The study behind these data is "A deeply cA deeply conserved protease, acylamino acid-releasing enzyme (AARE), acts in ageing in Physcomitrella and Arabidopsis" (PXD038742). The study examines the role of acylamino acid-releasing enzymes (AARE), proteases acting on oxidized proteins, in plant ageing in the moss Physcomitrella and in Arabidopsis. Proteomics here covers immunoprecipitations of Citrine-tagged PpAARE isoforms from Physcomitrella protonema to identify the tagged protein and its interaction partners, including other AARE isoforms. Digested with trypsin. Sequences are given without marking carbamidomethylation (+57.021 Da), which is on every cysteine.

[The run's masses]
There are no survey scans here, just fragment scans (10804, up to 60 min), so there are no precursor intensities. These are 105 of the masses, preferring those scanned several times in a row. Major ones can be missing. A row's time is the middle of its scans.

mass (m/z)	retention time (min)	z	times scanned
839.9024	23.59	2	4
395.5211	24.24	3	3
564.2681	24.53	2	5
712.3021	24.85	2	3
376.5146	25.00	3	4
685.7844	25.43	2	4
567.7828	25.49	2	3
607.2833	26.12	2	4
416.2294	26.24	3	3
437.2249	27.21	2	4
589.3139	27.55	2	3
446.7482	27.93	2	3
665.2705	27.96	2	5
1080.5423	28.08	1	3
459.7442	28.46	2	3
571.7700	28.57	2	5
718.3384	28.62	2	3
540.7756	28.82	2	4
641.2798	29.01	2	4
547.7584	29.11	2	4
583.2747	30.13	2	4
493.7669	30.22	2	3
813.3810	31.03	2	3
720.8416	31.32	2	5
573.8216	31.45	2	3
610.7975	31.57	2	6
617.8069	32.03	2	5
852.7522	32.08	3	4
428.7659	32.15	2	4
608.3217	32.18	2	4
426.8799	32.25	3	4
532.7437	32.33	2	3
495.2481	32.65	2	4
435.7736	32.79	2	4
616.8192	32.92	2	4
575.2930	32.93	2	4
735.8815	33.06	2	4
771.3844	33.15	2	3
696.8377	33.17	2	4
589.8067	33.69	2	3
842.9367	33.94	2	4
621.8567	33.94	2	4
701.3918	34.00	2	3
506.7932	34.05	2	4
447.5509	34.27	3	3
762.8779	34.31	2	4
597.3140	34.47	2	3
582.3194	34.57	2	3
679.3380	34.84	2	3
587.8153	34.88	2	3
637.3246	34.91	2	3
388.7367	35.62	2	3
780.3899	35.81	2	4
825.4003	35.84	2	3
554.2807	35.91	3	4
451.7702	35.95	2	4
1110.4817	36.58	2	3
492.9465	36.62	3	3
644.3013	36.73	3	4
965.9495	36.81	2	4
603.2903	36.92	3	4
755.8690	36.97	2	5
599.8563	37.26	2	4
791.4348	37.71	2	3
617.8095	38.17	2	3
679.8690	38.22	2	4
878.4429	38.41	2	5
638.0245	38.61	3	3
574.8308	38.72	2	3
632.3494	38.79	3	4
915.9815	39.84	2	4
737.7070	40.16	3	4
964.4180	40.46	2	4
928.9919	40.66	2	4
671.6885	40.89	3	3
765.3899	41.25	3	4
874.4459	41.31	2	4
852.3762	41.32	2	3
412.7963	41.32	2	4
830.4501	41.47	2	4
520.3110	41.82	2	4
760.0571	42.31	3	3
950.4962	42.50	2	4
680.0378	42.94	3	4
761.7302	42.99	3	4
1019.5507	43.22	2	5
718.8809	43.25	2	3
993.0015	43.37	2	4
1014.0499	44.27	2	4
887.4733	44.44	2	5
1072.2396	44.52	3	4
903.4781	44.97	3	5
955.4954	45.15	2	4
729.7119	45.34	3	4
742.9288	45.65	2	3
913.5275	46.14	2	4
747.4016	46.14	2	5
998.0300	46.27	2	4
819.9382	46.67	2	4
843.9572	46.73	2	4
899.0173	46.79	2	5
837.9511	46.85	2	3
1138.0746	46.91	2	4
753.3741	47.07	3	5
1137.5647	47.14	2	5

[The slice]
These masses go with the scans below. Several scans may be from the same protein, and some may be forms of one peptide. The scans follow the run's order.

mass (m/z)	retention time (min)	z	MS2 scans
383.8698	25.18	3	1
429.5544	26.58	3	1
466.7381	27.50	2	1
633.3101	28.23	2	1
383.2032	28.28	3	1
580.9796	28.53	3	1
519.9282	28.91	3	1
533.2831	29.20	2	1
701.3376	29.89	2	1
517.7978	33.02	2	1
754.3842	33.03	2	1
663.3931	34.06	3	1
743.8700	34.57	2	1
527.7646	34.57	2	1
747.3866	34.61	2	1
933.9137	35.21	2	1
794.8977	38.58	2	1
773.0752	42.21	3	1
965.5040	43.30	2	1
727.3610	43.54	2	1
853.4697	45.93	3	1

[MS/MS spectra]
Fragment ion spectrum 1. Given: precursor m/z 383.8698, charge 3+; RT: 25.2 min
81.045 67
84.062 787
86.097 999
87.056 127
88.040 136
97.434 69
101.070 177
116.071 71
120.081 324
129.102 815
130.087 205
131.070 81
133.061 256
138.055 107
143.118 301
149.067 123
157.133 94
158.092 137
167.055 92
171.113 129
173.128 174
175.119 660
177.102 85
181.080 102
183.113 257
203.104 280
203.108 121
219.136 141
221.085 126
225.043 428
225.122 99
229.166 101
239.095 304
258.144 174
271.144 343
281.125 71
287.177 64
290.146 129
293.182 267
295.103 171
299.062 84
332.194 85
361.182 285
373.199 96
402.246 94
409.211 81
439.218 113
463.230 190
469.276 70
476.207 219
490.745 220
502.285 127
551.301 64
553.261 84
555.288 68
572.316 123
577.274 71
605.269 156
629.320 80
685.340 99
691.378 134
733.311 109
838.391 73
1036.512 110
Putative peptide: no confident match

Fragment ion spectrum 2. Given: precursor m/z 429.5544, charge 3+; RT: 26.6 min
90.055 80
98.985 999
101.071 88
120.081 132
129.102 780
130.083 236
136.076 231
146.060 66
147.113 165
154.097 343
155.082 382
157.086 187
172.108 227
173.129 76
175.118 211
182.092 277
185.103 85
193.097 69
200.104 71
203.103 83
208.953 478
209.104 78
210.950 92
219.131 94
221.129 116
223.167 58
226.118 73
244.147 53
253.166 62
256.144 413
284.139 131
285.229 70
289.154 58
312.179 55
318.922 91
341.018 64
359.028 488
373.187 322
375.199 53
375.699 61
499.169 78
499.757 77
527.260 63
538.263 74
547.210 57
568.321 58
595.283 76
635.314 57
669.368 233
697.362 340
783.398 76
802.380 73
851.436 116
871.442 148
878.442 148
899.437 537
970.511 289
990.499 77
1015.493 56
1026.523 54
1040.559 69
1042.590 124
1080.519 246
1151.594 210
Putative peptide: none found

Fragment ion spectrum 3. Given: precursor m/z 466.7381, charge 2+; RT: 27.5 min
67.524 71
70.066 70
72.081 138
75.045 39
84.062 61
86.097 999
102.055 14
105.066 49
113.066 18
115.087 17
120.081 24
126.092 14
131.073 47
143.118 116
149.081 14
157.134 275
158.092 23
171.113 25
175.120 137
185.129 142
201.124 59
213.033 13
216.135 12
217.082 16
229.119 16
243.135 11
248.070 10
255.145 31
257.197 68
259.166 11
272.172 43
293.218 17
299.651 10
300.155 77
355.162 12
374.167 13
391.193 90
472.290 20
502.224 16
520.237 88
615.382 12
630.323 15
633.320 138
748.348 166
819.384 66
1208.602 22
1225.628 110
Putative peptide: IADIESER
Conf.: very high
Marked peaks:
* 175.120 = y1
* 391.193 = y3
* 520.237 = y4
* 633.320 = y5
* 748.348 = y6
* 819.384 = y7
* 185.129 = b2
* 300.155 = b3
* 158.092 = y1-NH3
* 374.167 = y3-NH3
* 502.224 = y4-H2O
* 157.134 = a2
* 201.124 = internal-DI-CO
* 217.082 = internal-ES
* 229.119 = internal-DI
* 243.135 = internal-IE
* 86.097 = immonium L/I
* 102.055 = immonium E

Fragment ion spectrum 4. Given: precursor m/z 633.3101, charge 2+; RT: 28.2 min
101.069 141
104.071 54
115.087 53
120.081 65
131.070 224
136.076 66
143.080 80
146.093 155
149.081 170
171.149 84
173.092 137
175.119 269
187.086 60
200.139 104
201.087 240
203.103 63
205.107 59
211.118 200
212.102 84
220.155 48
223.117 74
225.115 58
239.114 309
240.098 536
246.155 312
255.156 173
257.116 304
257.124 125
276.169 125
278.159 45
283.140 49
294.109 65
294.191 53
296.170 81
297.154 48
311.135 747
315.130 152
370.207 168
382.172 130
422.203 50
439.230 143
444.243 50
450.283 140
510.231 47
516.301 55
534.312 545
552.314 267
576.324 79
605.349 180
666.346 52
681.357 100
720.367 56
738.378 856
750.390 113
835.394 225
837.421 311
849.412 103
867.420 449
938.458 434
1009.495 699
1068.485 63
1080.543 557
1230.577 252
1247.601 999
Putative peptide: QQAAEGELYTR
Conf.: very high
Marked peaks:
* 175.119 = y1
* 276.169 = y2
* 439.230 = y3
* 552.314 = y4
* 681.357 = y5
* 738.378 = y6
* 867.420 = y7
* 938.458 = y8
* 1009.495 = y9
* 257.124 = b2
* 422.203 = y3-NH3
* 720.367 = y6-H2O
* 849.412 = y7-H2O
* 239.114 = b2-H2O
* 240.098 = b2-NH3
* 311.135 = b3-NH3
* 382.172 = b4-NH3
* 510.231 = b5-H2O
* 101.069 = a1
* 115.087 = internal-AA-CO
* 143.080 = internal-AA
* 173.092 = internal-AE-CO
* 201.087 = internal-AE
* 136.076 = immonium Y

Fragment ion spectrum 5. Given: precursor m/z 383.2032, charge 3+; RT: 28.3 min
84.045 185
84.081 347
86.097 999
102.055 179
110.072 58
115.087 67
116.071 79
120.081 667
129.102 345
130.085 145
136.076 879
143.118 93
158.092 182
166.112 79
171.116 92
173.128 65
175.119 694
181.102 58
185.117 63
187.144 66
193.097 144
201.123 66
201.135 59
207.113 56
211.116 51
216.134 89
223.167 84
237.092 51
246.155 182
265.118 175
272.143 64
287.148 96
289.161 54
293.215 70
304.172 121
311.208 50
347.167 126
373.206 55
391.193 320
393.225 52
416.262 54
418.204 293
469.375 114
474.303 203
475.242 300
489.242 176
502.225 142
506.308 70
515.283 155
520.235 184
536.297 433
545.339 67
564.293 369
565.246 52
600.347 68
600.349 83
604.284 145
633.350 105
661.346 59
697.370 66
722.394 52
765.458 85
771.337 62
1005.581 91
Compared with scan 3, the neutral mass is about 215.13 Da heavier. Recurring here: scan 3's y1, y3 and y4. Shifted by that mass: scan 3's b3 to 515.283 (b5 here).
Putative peptide: SKIADIESER
Conf.: very high
Marked peaks:
* 175.119 = y1
* 391.193 = y3
* 520.235 = y4
* 216.134 = b2
* 515.283 = b5
* 158.092 = y1-NH3
* 502.225 = y4-H2O
* 311.208 = b3-H2O
* 84.045 = immonium E-H2O
* 84.081 = immonium K-NH3
* 86.097 = immonium L/I
* 102.055 = immonium E

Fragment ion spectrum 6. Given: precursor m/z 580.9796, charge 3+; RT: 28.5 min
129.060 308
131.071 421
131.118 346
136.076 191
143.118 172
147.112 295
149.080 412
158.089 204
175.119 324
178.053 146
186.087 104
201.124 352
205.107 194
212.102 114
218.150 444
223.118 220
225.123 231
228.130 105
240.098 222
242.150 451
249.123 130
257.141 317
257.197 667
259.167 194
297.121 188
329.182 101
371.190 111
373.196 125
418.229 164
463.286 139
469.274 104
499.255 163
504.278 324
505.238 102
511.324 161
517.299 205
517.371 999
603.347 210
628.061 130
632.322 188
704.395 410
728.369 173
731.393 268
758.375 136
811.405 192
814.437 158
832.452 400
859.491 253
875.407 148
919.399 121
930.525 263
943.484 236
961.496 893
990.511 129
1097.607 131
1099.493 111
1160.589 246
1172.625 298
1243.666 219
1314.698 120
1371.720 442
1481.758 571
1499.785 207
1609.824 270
Putative peptide: IQQGAANQAKVDVAEAK
Conf.: very high
Marked peaks:
* 147.112 = y1
* 218.150 = y2
* 418.229 = y4
* 517.299 = y5
* 632.322 = y6
* 731.393 = y7
* 859.491 = y8
* 930.525 = y9
* 1172.625 = y11
* 1243.666 = y12
* 1314.698 = y13
* 1371.720 = y14
* 1499.785 = y15
* 242.150 = b2
* 811.405 = b8
* 201.124 = y2-NH3
* 329.182 = y3-H2O
* 1481.758 = y15-H2O
* 1609.824 = y16-H2O
* 225.123 = b2-NH3
* 371.190 = internal-VAEA
Likely co-fragmented peptide: TVEQTVTVER, 2+, precursor 581.31. Ions: y1 175.119, y4 504.278, y5 603.347, y6 704.395, y7 832.452, y8 961.496

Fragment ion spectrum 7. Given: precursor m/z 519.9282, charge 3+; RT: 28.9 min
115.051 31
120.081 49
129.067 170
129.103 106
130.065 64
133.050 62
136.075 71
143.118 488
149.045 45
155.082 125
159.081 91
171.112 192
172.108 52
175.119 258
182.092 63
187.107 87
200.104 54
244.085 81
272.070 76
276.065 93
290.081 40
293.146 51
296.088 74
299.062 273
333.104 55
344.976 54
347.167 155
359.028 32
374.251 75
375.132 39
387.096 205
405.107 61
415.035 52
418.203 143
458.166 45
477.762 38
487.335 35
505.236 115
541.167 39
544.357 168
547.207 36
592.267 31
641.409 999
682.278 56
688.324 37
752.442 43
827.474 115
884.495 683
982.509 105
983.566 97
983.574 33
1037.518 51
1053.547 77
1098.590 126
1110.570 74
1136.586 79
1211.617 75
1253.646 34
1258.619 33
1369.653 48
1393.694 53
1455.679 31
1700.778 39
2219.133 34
Putative peptide: AVECDVGGEPGLAKR
Conf.: very high
Marked peaks:
* 175.119 = y1
* 374.251 = y3
* 487.335 = y4
* 544.357 = y5
* 641.409 = y6
* 827.474 = y8
* 884.495 = y9
* 983.566 = y10
* 1098.590 = y11
* 1258.619 = y12
* 171.112 = b2
* 752.442 = y7-H2O
* 1369.653 = y13-H2O
* 143.118 = a2
* 115.051 = internal-GG
* 155.082 = internal-PG
* 272.070 = internal-EC-H2O
* 276.065 = internal-CD
* 290.081 = internal-EC
* 375.132 = internal-CDV
* 387.096 = internal-ECD-H2O
* 405.107 = internal-ECD

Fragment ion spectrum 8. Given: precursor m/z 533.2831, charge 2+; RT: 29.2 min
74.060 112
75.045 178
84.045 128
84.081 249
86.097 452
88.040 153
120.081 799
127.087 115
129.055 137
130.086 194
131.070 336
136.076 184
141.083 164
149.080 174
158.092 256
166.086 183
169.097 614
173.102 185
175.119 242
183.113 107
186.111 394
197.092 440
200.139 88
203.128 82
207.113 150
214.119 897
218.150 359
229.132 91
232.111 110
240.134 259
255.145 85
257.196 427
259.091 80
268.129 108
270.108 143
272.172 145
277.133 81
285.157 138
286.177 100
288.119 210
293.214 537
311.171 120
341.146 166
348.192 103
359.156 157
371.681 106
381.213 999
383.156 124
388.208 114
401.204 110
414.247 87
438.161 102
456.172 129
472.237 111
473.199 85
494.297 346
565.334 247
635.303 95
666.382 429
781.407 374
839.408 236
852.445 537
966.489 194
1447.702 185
Putative peptide: VNADTAIYAK
Conf.: very high
Marked peaks:
* 218.150 = y2
* 381.213 = y3
* 494.297 = y4
* 565.334 = y5
* 666.382 = y6
* 781.407 = y7
* 852.445 = y8
* 966.489 = y9
* 214.119 = b2
* 285.157 = b3
* 130.086 = y1-NH3
* 200.139 = y2-H2O
* 197.092 = b2-NH3
* 268.129 = b3-NH3
* 383.156 = b4-NH3
* 270.108 = internal-ADT-H2O
* 286.177 = internal-TAI
* 288.119 = internal-ADT
* 348.192 = internal-AIY
* 359.156 = internal-ADTA
* 401.204 = internal-DTAI
* 74.060 = immonium T
* 84.081 = immonium K-NH3
* 86.097 = immonium L/I
* 88.040 = immonium D
* 136.076 = immonium Y

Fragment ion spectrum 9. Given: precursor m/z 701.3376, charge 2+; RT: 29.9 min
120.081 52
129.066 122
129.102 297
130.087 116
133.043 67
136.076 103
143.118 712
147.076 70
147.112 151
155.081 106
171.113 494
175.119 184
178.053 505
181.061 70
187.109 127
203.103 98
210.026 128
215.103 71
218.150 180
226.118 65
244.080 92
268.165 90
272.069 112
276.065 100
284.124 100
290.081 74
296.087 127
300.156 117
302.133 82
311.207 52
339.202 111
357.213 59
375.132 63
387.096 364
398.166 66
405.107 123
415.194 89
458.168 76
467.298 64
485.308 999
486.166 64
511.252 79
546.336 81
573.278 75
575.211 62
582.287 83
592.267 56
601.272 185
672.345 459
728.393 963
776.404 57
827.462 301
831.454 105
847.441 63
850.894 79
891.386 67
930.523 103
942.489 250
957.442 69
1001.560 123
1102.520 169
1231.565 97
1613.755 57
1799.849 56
Against scan 7, the neutral mass is about 156.10 Da lighter. Recurring here: that scan's b2. Moved by the same mass: that scan's y3 to 218.150 (y2 here), y6 to 485.308 (y5 here), y9 to 728.393 (y8 here), y10 to 827.462 (y9 here), y11 to 942.489 (y10 here).
Putative peptide: AVECDVGGEPGLAK
Conf.: very high
Marked peaks:
* 147.112 = y1
* 218.150 = y2
* 485.308 = y5
* 728.393 = y8
* 827.462 = y9
* 942.489 = y10
* 1102.520 = y11
* 1231.565 = y12
* 171.113 = b2
* 300.156 = b3
* 575.211 = b5
* 129.102 = y1-H2O
* 130.087 = y1-NH3
* 143.118 = a2
* 155.081 = internal-PG
* 187.109 = internal-DV-CO
* 215.103 = internal-DV
* 268.165 = internal-PGL
* 272.069 = internal-EC-H2O
* 276.065 = internal-CD
* 284.124 = internal-GEP
* 290.081 = internal-EC
* 339.202 = internal-PGLA
* 375.132 = internal-CDV
* 387.096 = internal-ECD-H2O
* 405.107 = internal-ECD
* 133.043 = immonium C(cam)

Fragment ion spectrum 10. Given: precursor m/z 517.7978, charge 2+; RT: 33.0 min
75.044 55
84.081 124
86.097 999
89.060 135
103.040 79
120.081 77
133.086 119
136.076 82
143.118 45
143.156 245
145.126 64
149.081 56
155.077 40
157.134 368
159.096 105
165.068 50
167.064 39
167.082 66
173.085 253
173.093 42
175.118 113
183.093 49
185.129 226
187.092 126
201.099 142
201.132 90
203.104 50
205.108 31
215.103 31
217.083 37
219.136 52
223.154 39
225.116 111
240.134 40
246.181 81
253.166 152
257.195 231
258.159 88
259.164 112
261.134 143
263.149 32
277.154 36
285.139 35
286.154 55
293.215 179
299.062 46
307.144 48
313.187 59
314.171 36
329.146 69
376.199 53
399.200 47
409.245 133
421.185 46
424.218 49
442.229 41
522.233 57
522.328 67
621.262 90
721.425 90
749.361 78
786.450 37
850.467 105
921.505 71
Putative peptide: LAEAQLYVK
Conf.: very high
Marked peaks:
* 246.181 = y2
* 409.245 = y3
* 522.328 = y4
* 721.425 = y6
* 850.467 = y7
* 921.505 = y8
* 185.129 = b2
* 314.171 = b3
* 157.134 = a2
* 313.187 = internal-AQL
* 329.146 = internal-EAQ
* 442.229 = internal-EAQL
* 84.081 = immonium K-NH3
* 86.097 = immonium L/I
* 136.076 = immonium Y

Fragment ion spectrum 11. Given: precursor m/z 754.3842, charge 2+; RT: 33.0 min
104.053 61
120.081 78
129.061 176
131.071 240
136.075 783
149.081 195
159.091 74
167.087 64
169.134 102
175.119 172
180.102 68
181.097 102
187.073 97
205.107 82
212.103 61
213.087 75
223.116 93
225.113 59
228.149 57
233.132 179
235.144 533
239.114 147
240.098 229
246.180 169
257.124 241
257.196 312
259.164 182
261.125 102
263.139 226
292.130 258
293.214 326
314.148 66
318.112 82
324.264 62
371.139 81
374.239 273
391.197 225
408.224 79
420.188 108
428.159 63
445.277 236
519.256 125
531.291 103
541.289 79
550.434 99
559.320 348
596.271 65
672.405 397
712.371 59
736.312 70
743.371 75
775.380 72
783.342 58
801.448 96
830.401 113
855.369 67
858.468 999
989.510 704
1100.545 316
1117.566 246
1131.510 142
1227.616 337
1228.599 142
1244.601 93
Putative peptide: VYQQMGEINAGAVK
Conf.: very high
Marked peaks:
* 246.180 = y2
* 374.239 = y4
* 445.277 = y5
* 559.320 = y6
* 672.405 = y7
* 801.448 = y8
* 858.468 = y9
* 989.510 = y10
* 1117.566 = y11
* 263.139 = b2
* 391.197 = b3
* 519.256 = b4
* 1100.545 = y11-NH3
* 1227.616 = y12-H2O
* 1228.599 = y12-NH3
* 235.144 = a2
* 187.073 = internal-GE
* 257.124 = internal-QQ
* 292.130 = internal-YQ
* 314.148 = internal-NAGA
* 318.112 = internal-MGE
* 420.188 = internal-YQQ
* 104.053 = immonium M
* 136.075 = immonium Y

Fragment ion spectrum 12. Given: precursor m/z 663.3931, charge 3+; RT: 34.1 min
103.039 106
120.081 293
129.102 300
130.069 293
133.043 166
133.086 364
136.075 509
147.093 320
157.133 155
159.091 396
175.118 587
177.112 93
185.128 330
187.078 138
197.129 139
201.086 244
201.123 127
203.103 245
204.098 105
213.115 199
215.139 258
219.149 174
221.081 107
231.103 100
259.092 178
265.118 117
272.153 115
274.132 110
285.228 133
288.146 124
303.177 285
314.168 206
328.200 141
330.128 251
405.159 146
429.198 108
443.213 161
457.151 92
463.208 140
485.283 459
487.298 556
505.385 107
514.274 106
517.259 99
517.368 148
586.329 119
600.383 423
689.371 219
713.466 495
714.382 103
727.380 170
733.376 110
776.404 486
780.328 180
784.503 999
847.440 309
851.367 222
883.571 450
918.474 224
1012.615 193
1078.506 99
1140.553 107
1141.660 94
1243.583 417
Putative peptide: no reliable match
Part of the spectrum fits: IAEEVAIIPSKR, 2+, precursor 663.39. Ions: y1 175.118, b2 185.128, b4 443.213, y4 487.298, y5 600.383, y6 713.466, y7 784.503, y8 883.571, y9 1012.615, y10 1141.660

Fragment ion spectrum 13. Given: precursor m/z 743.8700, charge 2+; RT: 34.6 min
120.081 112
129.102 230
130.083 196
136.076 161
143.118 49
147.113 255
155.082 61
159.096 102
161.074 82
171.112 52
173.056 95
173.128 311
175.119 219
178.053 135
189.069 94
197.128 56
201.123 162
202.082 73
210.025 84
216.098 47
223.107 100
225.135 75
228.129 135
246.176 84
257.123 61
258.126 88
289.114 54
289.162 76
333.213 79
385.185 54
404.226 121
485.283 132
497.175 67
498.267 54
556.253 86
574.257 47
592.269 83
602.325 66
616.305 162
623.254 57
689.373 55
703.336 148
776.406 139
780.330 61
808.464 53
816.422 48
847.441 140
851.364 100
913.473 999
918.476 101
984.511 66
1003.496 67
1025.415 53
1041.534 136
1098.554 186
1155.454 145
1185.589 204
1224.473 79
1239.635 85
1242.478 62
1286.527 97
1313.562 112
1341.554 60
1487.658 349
Putative peptide: GMLSGGAPLSPDTQR
Conf.: very high
Marked peaks:
* 175.119 = y1
* 404.226 = y3
* 616.305 = y5
* 703.336 = y6
* 816.422 = y7
* 913.473 = y8
* 984.511 = y9
* 1041.534 = y10
* 1098.554 = y11
* 1185.589 = y12
* 189.069 = b2
* 556.253 = b7-H2O
* 161.074 = a2
* 202.082 = internal-SGG

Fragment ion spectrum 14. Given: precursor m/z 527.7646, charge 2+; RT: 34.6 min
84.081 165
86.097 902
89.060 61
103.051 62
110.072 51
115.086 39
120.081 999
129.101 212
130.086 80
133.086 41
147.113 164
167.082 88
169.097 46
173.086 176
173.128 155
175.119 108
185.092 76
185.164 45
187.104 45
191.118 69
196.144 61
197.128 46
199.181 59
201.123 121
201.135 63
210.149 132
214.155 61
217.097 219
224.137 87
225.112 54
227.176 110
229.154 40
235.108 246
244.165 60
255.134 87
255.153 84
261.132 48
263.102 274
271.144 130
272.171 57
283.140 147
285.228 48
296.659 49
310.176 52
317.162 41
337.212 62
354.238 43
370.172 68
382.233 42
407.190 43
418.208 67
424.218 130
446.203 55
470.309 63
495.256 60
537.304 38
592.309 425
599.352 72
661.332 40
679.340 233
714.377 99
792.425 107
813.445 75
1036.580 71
Putative peptide: FDISPANYK
Conf.: very high
Marked peaks:
* 147.113 = y1
* 310.176 = y2
* 424.218 = y3
* 495.256 = y4
* 592.309 = y5
* 296.659 = y5++
* 679.340 = y6
* 792.425 = y7
* 263.102 = b2
* 129.101 = y1-H2O
* 130.086 = y1-NH3
* 407.190 = y3-NH3
* 661.332 = y6-H2O
* 235.108 = a2
* 167.082 = internal-SP-H2O
* 169.097 = internal-PA
* 173.128 = internal-IS-CO
* 185.092 = internal-SP
* 201.123 = internal-IS
* 283.140 = internal-PAN
* 370.172 = internal-SPAN
* 446.203 = internal-PANY
* 84.081 = immonium K-NH3
* 86.097 = immonium L/I
* 120.081 = immonium F

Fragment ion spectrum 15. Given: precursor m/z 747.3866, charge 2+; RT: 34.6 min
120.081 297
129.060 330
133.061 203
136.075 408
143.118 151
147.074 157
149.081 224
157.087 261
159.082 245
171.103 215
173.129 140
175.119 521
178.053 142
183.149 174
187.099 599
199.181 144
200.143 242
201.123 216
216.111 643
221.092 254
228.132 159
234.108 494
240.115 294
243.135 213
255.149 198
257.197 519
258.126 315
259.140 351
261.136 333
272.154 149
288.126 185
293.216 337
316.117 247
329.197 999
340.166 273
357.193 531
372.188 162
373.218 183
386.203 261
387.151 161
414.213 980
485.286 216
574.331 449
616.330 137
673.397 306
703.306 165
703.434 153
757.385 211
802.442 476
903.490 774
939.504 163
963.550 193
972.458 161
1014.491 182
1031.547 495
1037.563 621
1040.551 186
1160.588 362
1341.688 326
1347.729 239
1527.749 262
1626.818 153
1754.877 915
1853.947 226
Putative peptide: YGIEQTEVSAIQR
Conf.: very high
Marked peaks:
* 175.119 = y1
* 574.331 = y5
* 673.397 = y6
* 802.442 = y7
* 903.490 = y8
* 1031.547 = y9
* 1160.588 = y10
* 221.092 = b2
* 136.075 = immonium Y

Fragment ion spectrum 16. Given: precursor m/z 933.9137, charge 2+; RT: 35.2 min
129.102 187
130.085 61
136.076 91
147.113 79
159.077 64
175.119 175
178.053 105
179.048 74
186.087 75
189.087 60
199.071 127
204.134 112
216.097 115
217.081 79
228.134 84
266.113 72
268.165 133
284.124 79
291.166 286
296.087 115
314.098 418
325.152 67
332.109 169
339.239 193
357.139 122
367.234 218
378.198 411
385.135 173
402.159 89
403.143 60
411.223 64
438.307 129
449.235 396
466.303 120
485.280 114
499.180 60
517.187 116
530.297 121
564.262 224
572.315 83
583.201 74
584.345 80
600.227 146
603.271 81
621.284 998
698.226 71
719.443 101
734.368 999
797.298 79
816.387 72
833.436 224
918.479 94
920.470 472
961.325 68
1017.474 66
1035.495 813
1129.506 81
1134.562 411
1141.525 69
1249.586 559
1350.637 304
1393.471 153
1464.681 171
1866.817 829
Putative peptide: ESDANTDVDSVLGDASSGK
Conf.: very high
Marked peaks:
* 147.113 = y1
* 204.134 = y2
* 291.166 = y3
* 378.198 = y4
* 449.235 = y5
* 564.262 = y6
* 621.284 = y7
* 734.368 = y8
* 833.436 = y9
* 920.470 = y10
* 1035.495 = y11
* 1134.562 = y12
* 1249.586 = y13
* 1350.637 = y14
* 1464.681 = y15
* 217.081 = b2
* 332.109 = b3
* 403.143 = b4
* 517.187 = b5
* 129.102 = y1-H2O
* 130.085 = y1-NH3
* 603.271 = y7-H2O
* 1017.474 = y11-H2O
* 199.071 = b2-H2O
* 314.098 = b3-H2O
* 385.135 = b4-H2O
* 499.180 = b5-H2O
* 600.227 = b6-H2O
* 189.087 = a2
* 1866.817 = prec
* 159.077 = internal-AS
* 186.087 = internal-AN
* 216.097 = internal-NT
* 402.159 = internal-DANT

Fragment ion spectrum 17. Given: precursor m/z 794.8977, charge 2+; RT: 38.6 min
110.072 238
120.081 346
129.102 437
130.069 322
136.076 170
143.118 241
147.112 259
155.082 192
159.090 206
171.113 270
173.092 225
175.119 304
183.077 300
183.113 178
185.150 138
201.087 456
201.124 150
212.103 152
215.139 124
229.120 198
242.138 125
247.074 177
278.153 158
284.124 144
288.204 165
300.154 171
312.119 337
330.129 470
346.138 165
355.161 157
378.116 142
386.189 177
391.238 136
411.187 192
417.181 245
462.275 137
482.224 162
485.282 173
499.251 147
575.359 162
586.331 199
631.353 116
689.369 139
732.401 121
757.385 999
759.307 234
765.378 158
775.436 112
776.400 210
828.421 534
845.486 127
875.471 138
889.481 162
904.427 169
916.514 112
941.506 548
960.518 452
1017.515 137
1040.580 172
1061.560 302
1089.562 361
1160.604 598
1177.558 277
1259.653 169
Putative peptide: EAEVAEANAELAIMK
Conf.: very high
Marked peaks:
* 147.112 = y1
* 278.153 = y2
* 391.238 = y3
* 462.275 = y4
* 575.359 = y5
* 775.436 = y7
* 889.481 = y8
* 960.518 = y9
* 1089.562 = y10
* 1160.604 = y11
* 201.087 = b2
* 330.129 = b3
* 129.102 = y1-H2O
* 183.077 = b2-H2O
* 312.119 = b3-H2O
* 411.187 = b4-H2O
* 482.224 = b5-H2O
* 173.092 = a2
* 300.154 = internal-AEV

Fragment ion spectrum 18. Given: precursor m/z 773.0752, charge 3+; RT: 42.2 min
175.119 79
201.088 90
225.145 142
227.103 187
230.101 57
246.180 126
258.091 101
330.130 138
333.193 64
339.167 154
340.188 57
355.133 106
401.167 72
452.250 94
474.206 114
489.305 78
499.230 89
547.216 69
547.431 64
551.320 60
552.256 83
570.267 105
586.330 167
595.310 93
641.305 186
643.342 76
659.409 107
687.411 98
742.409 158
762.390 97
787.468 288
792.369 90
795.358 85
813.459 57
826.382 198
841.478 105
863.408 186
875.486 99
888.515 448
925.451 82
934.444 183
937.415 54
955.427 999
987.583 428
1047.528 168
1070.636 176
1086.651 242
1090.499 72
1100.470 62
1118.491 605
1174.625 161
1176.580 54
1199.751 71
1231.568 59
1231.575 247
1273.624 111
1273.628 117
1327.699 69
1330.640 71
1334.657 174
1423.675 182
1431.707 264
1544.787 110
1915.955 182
Putative peptide: [Acetyl]-AFHTAAANEYLVVTGAGIKDVK
Conf.: very high
Marked peaks:
* 246.180 = y2
* 489.305 = y4
* 659.409 = y6
* 787.468 = y8
* 888.515 = y9
* 987.583 = y10
* 1086.651 = y11
* 499.230 = b4
* 570.267 = b5
* 641.305 = b6
* 826.382 = b8
* 955.427 = b9
* 1118.491 = b10
* 1231.575 = b11
* 1330.640 = b12
* 552.256 = b5-H2O
* 937.415 = b9-H2O
* 1100.470 = b10-H2O
* 1090.499 = a10
Likely co-fragmented peptide: WSPELAAACEVWK, 2+, precursor 773.87. Ions: y2 333.193, y6 792.369, y7 863.408, y8 934.444, y9 1047.528, y11 1273.624

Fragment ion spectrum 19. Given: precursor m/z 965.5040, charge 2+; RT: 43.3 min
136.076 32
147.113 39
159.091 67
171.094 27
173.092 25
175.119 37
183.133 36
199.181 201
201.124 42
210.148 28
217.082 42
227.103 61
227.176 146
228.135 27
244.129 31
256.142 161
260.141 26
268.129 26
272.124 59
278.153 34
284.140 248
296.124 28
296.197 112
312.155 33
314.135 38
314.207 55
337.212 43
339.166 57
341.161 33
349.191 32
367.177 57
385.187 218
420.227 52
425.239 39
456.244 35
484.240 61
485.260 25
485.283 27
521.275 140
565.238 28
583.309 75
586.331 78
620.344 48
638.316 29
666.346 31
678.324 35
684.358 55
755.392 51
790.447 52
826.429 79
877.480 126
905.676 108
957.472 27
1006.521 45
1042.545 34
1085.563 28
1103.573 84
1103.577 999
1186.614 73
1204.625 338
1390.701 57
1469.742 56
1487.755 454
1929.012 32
Putative peptide: LLSEPWTPESGLVTAAMK
Conf.: very high
Marked peaks:
* 147.113 = y1
* 278.153 = y2
* 349.191 = y3
* 420.227 = y4
* 521.275 = y5
* 620.344 = y6
* 790.447 = y8
* 877.480 = y9
* 1006.521 = y10
* 1103.577 = y11
* 1204.625 = y12
* 1390.701 = y13
* 1487.755 = y14
* 227.176 = b2
* 314.207 = b3
* 260.141 = y2-H2O
* 1085.563 = y11-H2O
* 1186.614 = y12-H2O
* 1469.742 = y14-H2O
* 296.197 = b3-H2O
* 425.239 = b4-H2O
* 199.181 = a2
* 173.092 = internal-TA
* 201.124 = internal-LS
* 217.082 = internal-SE
* 227.103 = internal-EP
* 244.129 = internal-TAA
* 256.142 = internal-PW-CO
* 284.140 = internal-PW
* 296.124 = internal-SEP-H2O
* 314.135 = internal-SEP
* 367.177 = internal-PWT-H2O
* 385.187 = internal-PWT
* 484.240 = internal-PESGL
* 583.309 = internal-PESGLV
* 159.091 = immonium W

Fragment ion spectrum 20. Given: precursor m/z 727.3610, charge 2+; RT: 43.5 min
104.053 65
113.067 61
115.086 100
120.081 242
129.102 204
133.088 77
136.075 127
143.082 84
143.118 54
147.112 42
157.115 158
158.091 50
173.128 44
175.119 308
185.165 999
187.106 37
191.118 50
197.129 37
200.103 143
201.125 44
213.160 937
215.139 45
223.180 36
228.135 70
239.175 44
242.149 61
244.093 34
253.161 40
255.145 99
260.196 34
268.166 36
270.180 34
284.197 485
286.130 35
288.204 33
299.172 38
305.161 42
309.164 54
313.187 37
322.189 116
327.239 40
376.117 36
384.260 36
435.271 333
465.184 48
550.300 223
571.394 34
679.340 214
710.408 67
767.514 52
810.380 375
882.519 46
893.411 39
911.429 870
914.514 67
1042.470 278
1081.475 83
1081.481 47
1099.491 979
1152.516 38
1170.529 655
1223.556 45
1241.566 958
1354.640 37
Putative peptide: VLAAGMTMEDIFR
Conf.: very high
Marked peaks:
* 175.119 = y1
* 322.189 = y2
* 435.271 = y3
* 550.300 = y4
* 679.340 = y5
* 810.380 = y6
* 911.429 = y7
* 1042.470 = y8
* 1099.491 = y9
* 1170.529 = y10
* 1241.566 = y11
* 1354.640 = y12
* 213.160 = b2
* 284.197 = b3
* 158.091 = y1-NH3
* 305.161 = y2-NH3
* 893.411 = y7-H2O
* 1081.481 = y9-H2O
* 1152.516 = y10-H2O
* 1223.556 = y11-H2O
* 185.165 = a2
* 115.086 = internal-AA-CO
* 143.082 = internal-AA
* 200.103 = internal-AAG
* 313.187 = internal-LAAG
* 376.117 = internal-MED
* 104.053 = immonium M
* 120.081 = immonium F

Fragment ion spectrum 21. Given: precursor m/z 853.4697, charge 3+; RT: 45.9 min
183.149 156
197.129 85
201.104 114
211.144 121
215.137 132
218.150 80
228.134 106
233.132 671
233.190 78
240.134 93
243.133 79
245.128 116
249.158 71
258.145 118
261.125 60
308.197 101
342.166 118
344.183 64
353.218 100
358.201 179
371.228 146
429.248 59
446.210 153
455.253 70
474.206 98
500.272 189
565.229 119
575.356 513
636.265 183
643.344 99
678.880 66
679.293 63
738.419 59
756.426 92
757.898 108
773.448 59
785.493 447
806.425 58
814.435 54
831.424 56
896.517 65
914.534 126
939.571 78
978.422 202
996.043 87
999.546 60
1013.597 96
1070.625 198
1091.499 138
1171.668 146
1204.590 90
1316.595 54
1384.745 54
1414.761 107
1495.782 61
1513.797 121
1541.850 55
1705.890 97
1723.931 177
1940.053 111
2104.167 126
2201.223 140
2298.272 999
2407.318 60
Putative peptide: M[Oxidation]IPPLFSTIKDQTGVEPLPFLAK
Conf.: very high
Marked peaks:
* 218.150 = y2
* 575.356 = y5
* 785.493 = y7
* 914.534 = y8
* 1013.597 = y9
* 1070.625 = y10
* 1171.668 = y11
* 1414.761 = y13
* 996.043 = y18++
* 2104.167 = y19
* 2201.223 = y20
* 2298.272 = y21
* 261.125 = b2
* 896.517 = y8-H2O
* 197.129 = b2-CH4SO
* 738.419 = b7-CH4SO
* 233.132 = a2
* 183.149 = internal-IP-CO
* 211.144 = internal-IP
* 215.137 = internal-TI
* 240.134 = internal-TGV-H2O
* 245.128 = internal-PF
* 258.145 = internal-TGV
* 308.197 = internal-IPP
* 429.248 = internal-PFLA
* 643.344 = internal-PPLFST

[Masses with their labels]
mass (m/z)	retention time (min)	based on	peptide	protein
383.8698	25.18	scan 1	unlabelled	-
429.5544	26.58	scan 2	unlabelled	-
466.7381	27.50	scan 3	IADIESER	Flotillin-like (A0A2K1KVH5)
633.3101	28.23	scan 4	QQAAEGELYTR	Flotillin-like (A0A2K1KVH5)
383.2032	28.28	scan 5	SKIADIESER	Flotillin-like (A0A2K1KVH5)
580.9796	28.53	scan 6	IQQGAANQAKVDVAEAK	Flotillin-like (A0A2K1KVH5)
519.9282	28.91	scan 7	AVECDVGGEPGLAKR	AMP-dependent synthetase/ligase domain-containing protein (A0A2K1KIU7)
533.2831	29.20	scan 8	VNADTAIYAK	Flotillin-like (A0A2K1KVH5)
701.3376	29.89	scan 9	AVECDVGGEPGLAK	AMP-dependent synthetase/ligase domain-containing protein (A0A2K1KIU7)
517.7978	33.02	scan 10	LAEAQLYVK	Flotillin-like (A0A2K1KVH5)
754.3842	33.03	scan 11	VYQQMGEINAGAVK	Flotillin-like (A0A2K1KVH5)
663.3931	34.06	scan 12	unlabelled	-
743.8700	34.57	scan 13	GMLSGGAPLSPDTQR	AMP-dependent synthetase/ligase domain-containing protein (A0A2K1KIU7)
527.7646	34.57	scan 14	FDISPANYK	Flotillin-like (A0A2K1KVH5)
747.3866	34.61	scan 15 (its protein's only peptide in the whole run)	YGIEQTEVSAIQR	YEATS domain-containing protein (A0A2K1JRA4) (rests on one peptide)
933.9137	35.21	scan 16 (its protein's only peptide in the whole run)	ESDANTDVDSVLGDASSGK	Cyanobacterial aminoacyl-tRNA synthetase CAAD domain-containing protein (A0A2K1L3A2) (rests on one peptide)
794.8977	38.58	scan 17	EAEVAEANAELAIMK	Flotillin-like (A0A2K1KVH5)
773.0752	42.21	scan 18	[Acetyl]-AFHTAAANEYLVVTGAGIKDVK	Flotillin-like (A0A2K1KVH5)
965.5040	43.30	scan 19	LLSEPWTPESGLVTAAMK	AMP-dependent synthetase/ligase domain-containing protein (A0A2K1KIU7)
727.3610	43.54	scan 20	VLAAGMTMEDIFR	Flotillin-like (A0A2K1KVH5)
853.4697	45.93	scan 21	M[Oxidation]IPPLFSTIKDQTGVEPLPFLAK	Flotillin-like (A0A2K1KVH5)

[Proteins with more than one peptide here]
- Scans 3, 4, 5, 6, 8, 10, 11, 14, 17, 18, 20 and 21: 12 peptides of Flotillin-like (LOC112279434, A0A2K1KVH5, Physcomitrium patens). These scans cover residues 2-23, 39-47, 108-120, 168-184, 205-214, 239-253, 260-269, 321-331, 341-349, 413-426 and 456-478 of its 482 residues.
- Scans 7, 9, 13 and 19: 4 peptides of AMP-dependent synthetase/ligase domain-containing protein (LOC112282782, A0A2K1KIU7, Physcomitrium patens). These scans cover residues 68-82, 464-478 and 699-716 of its 735 residues.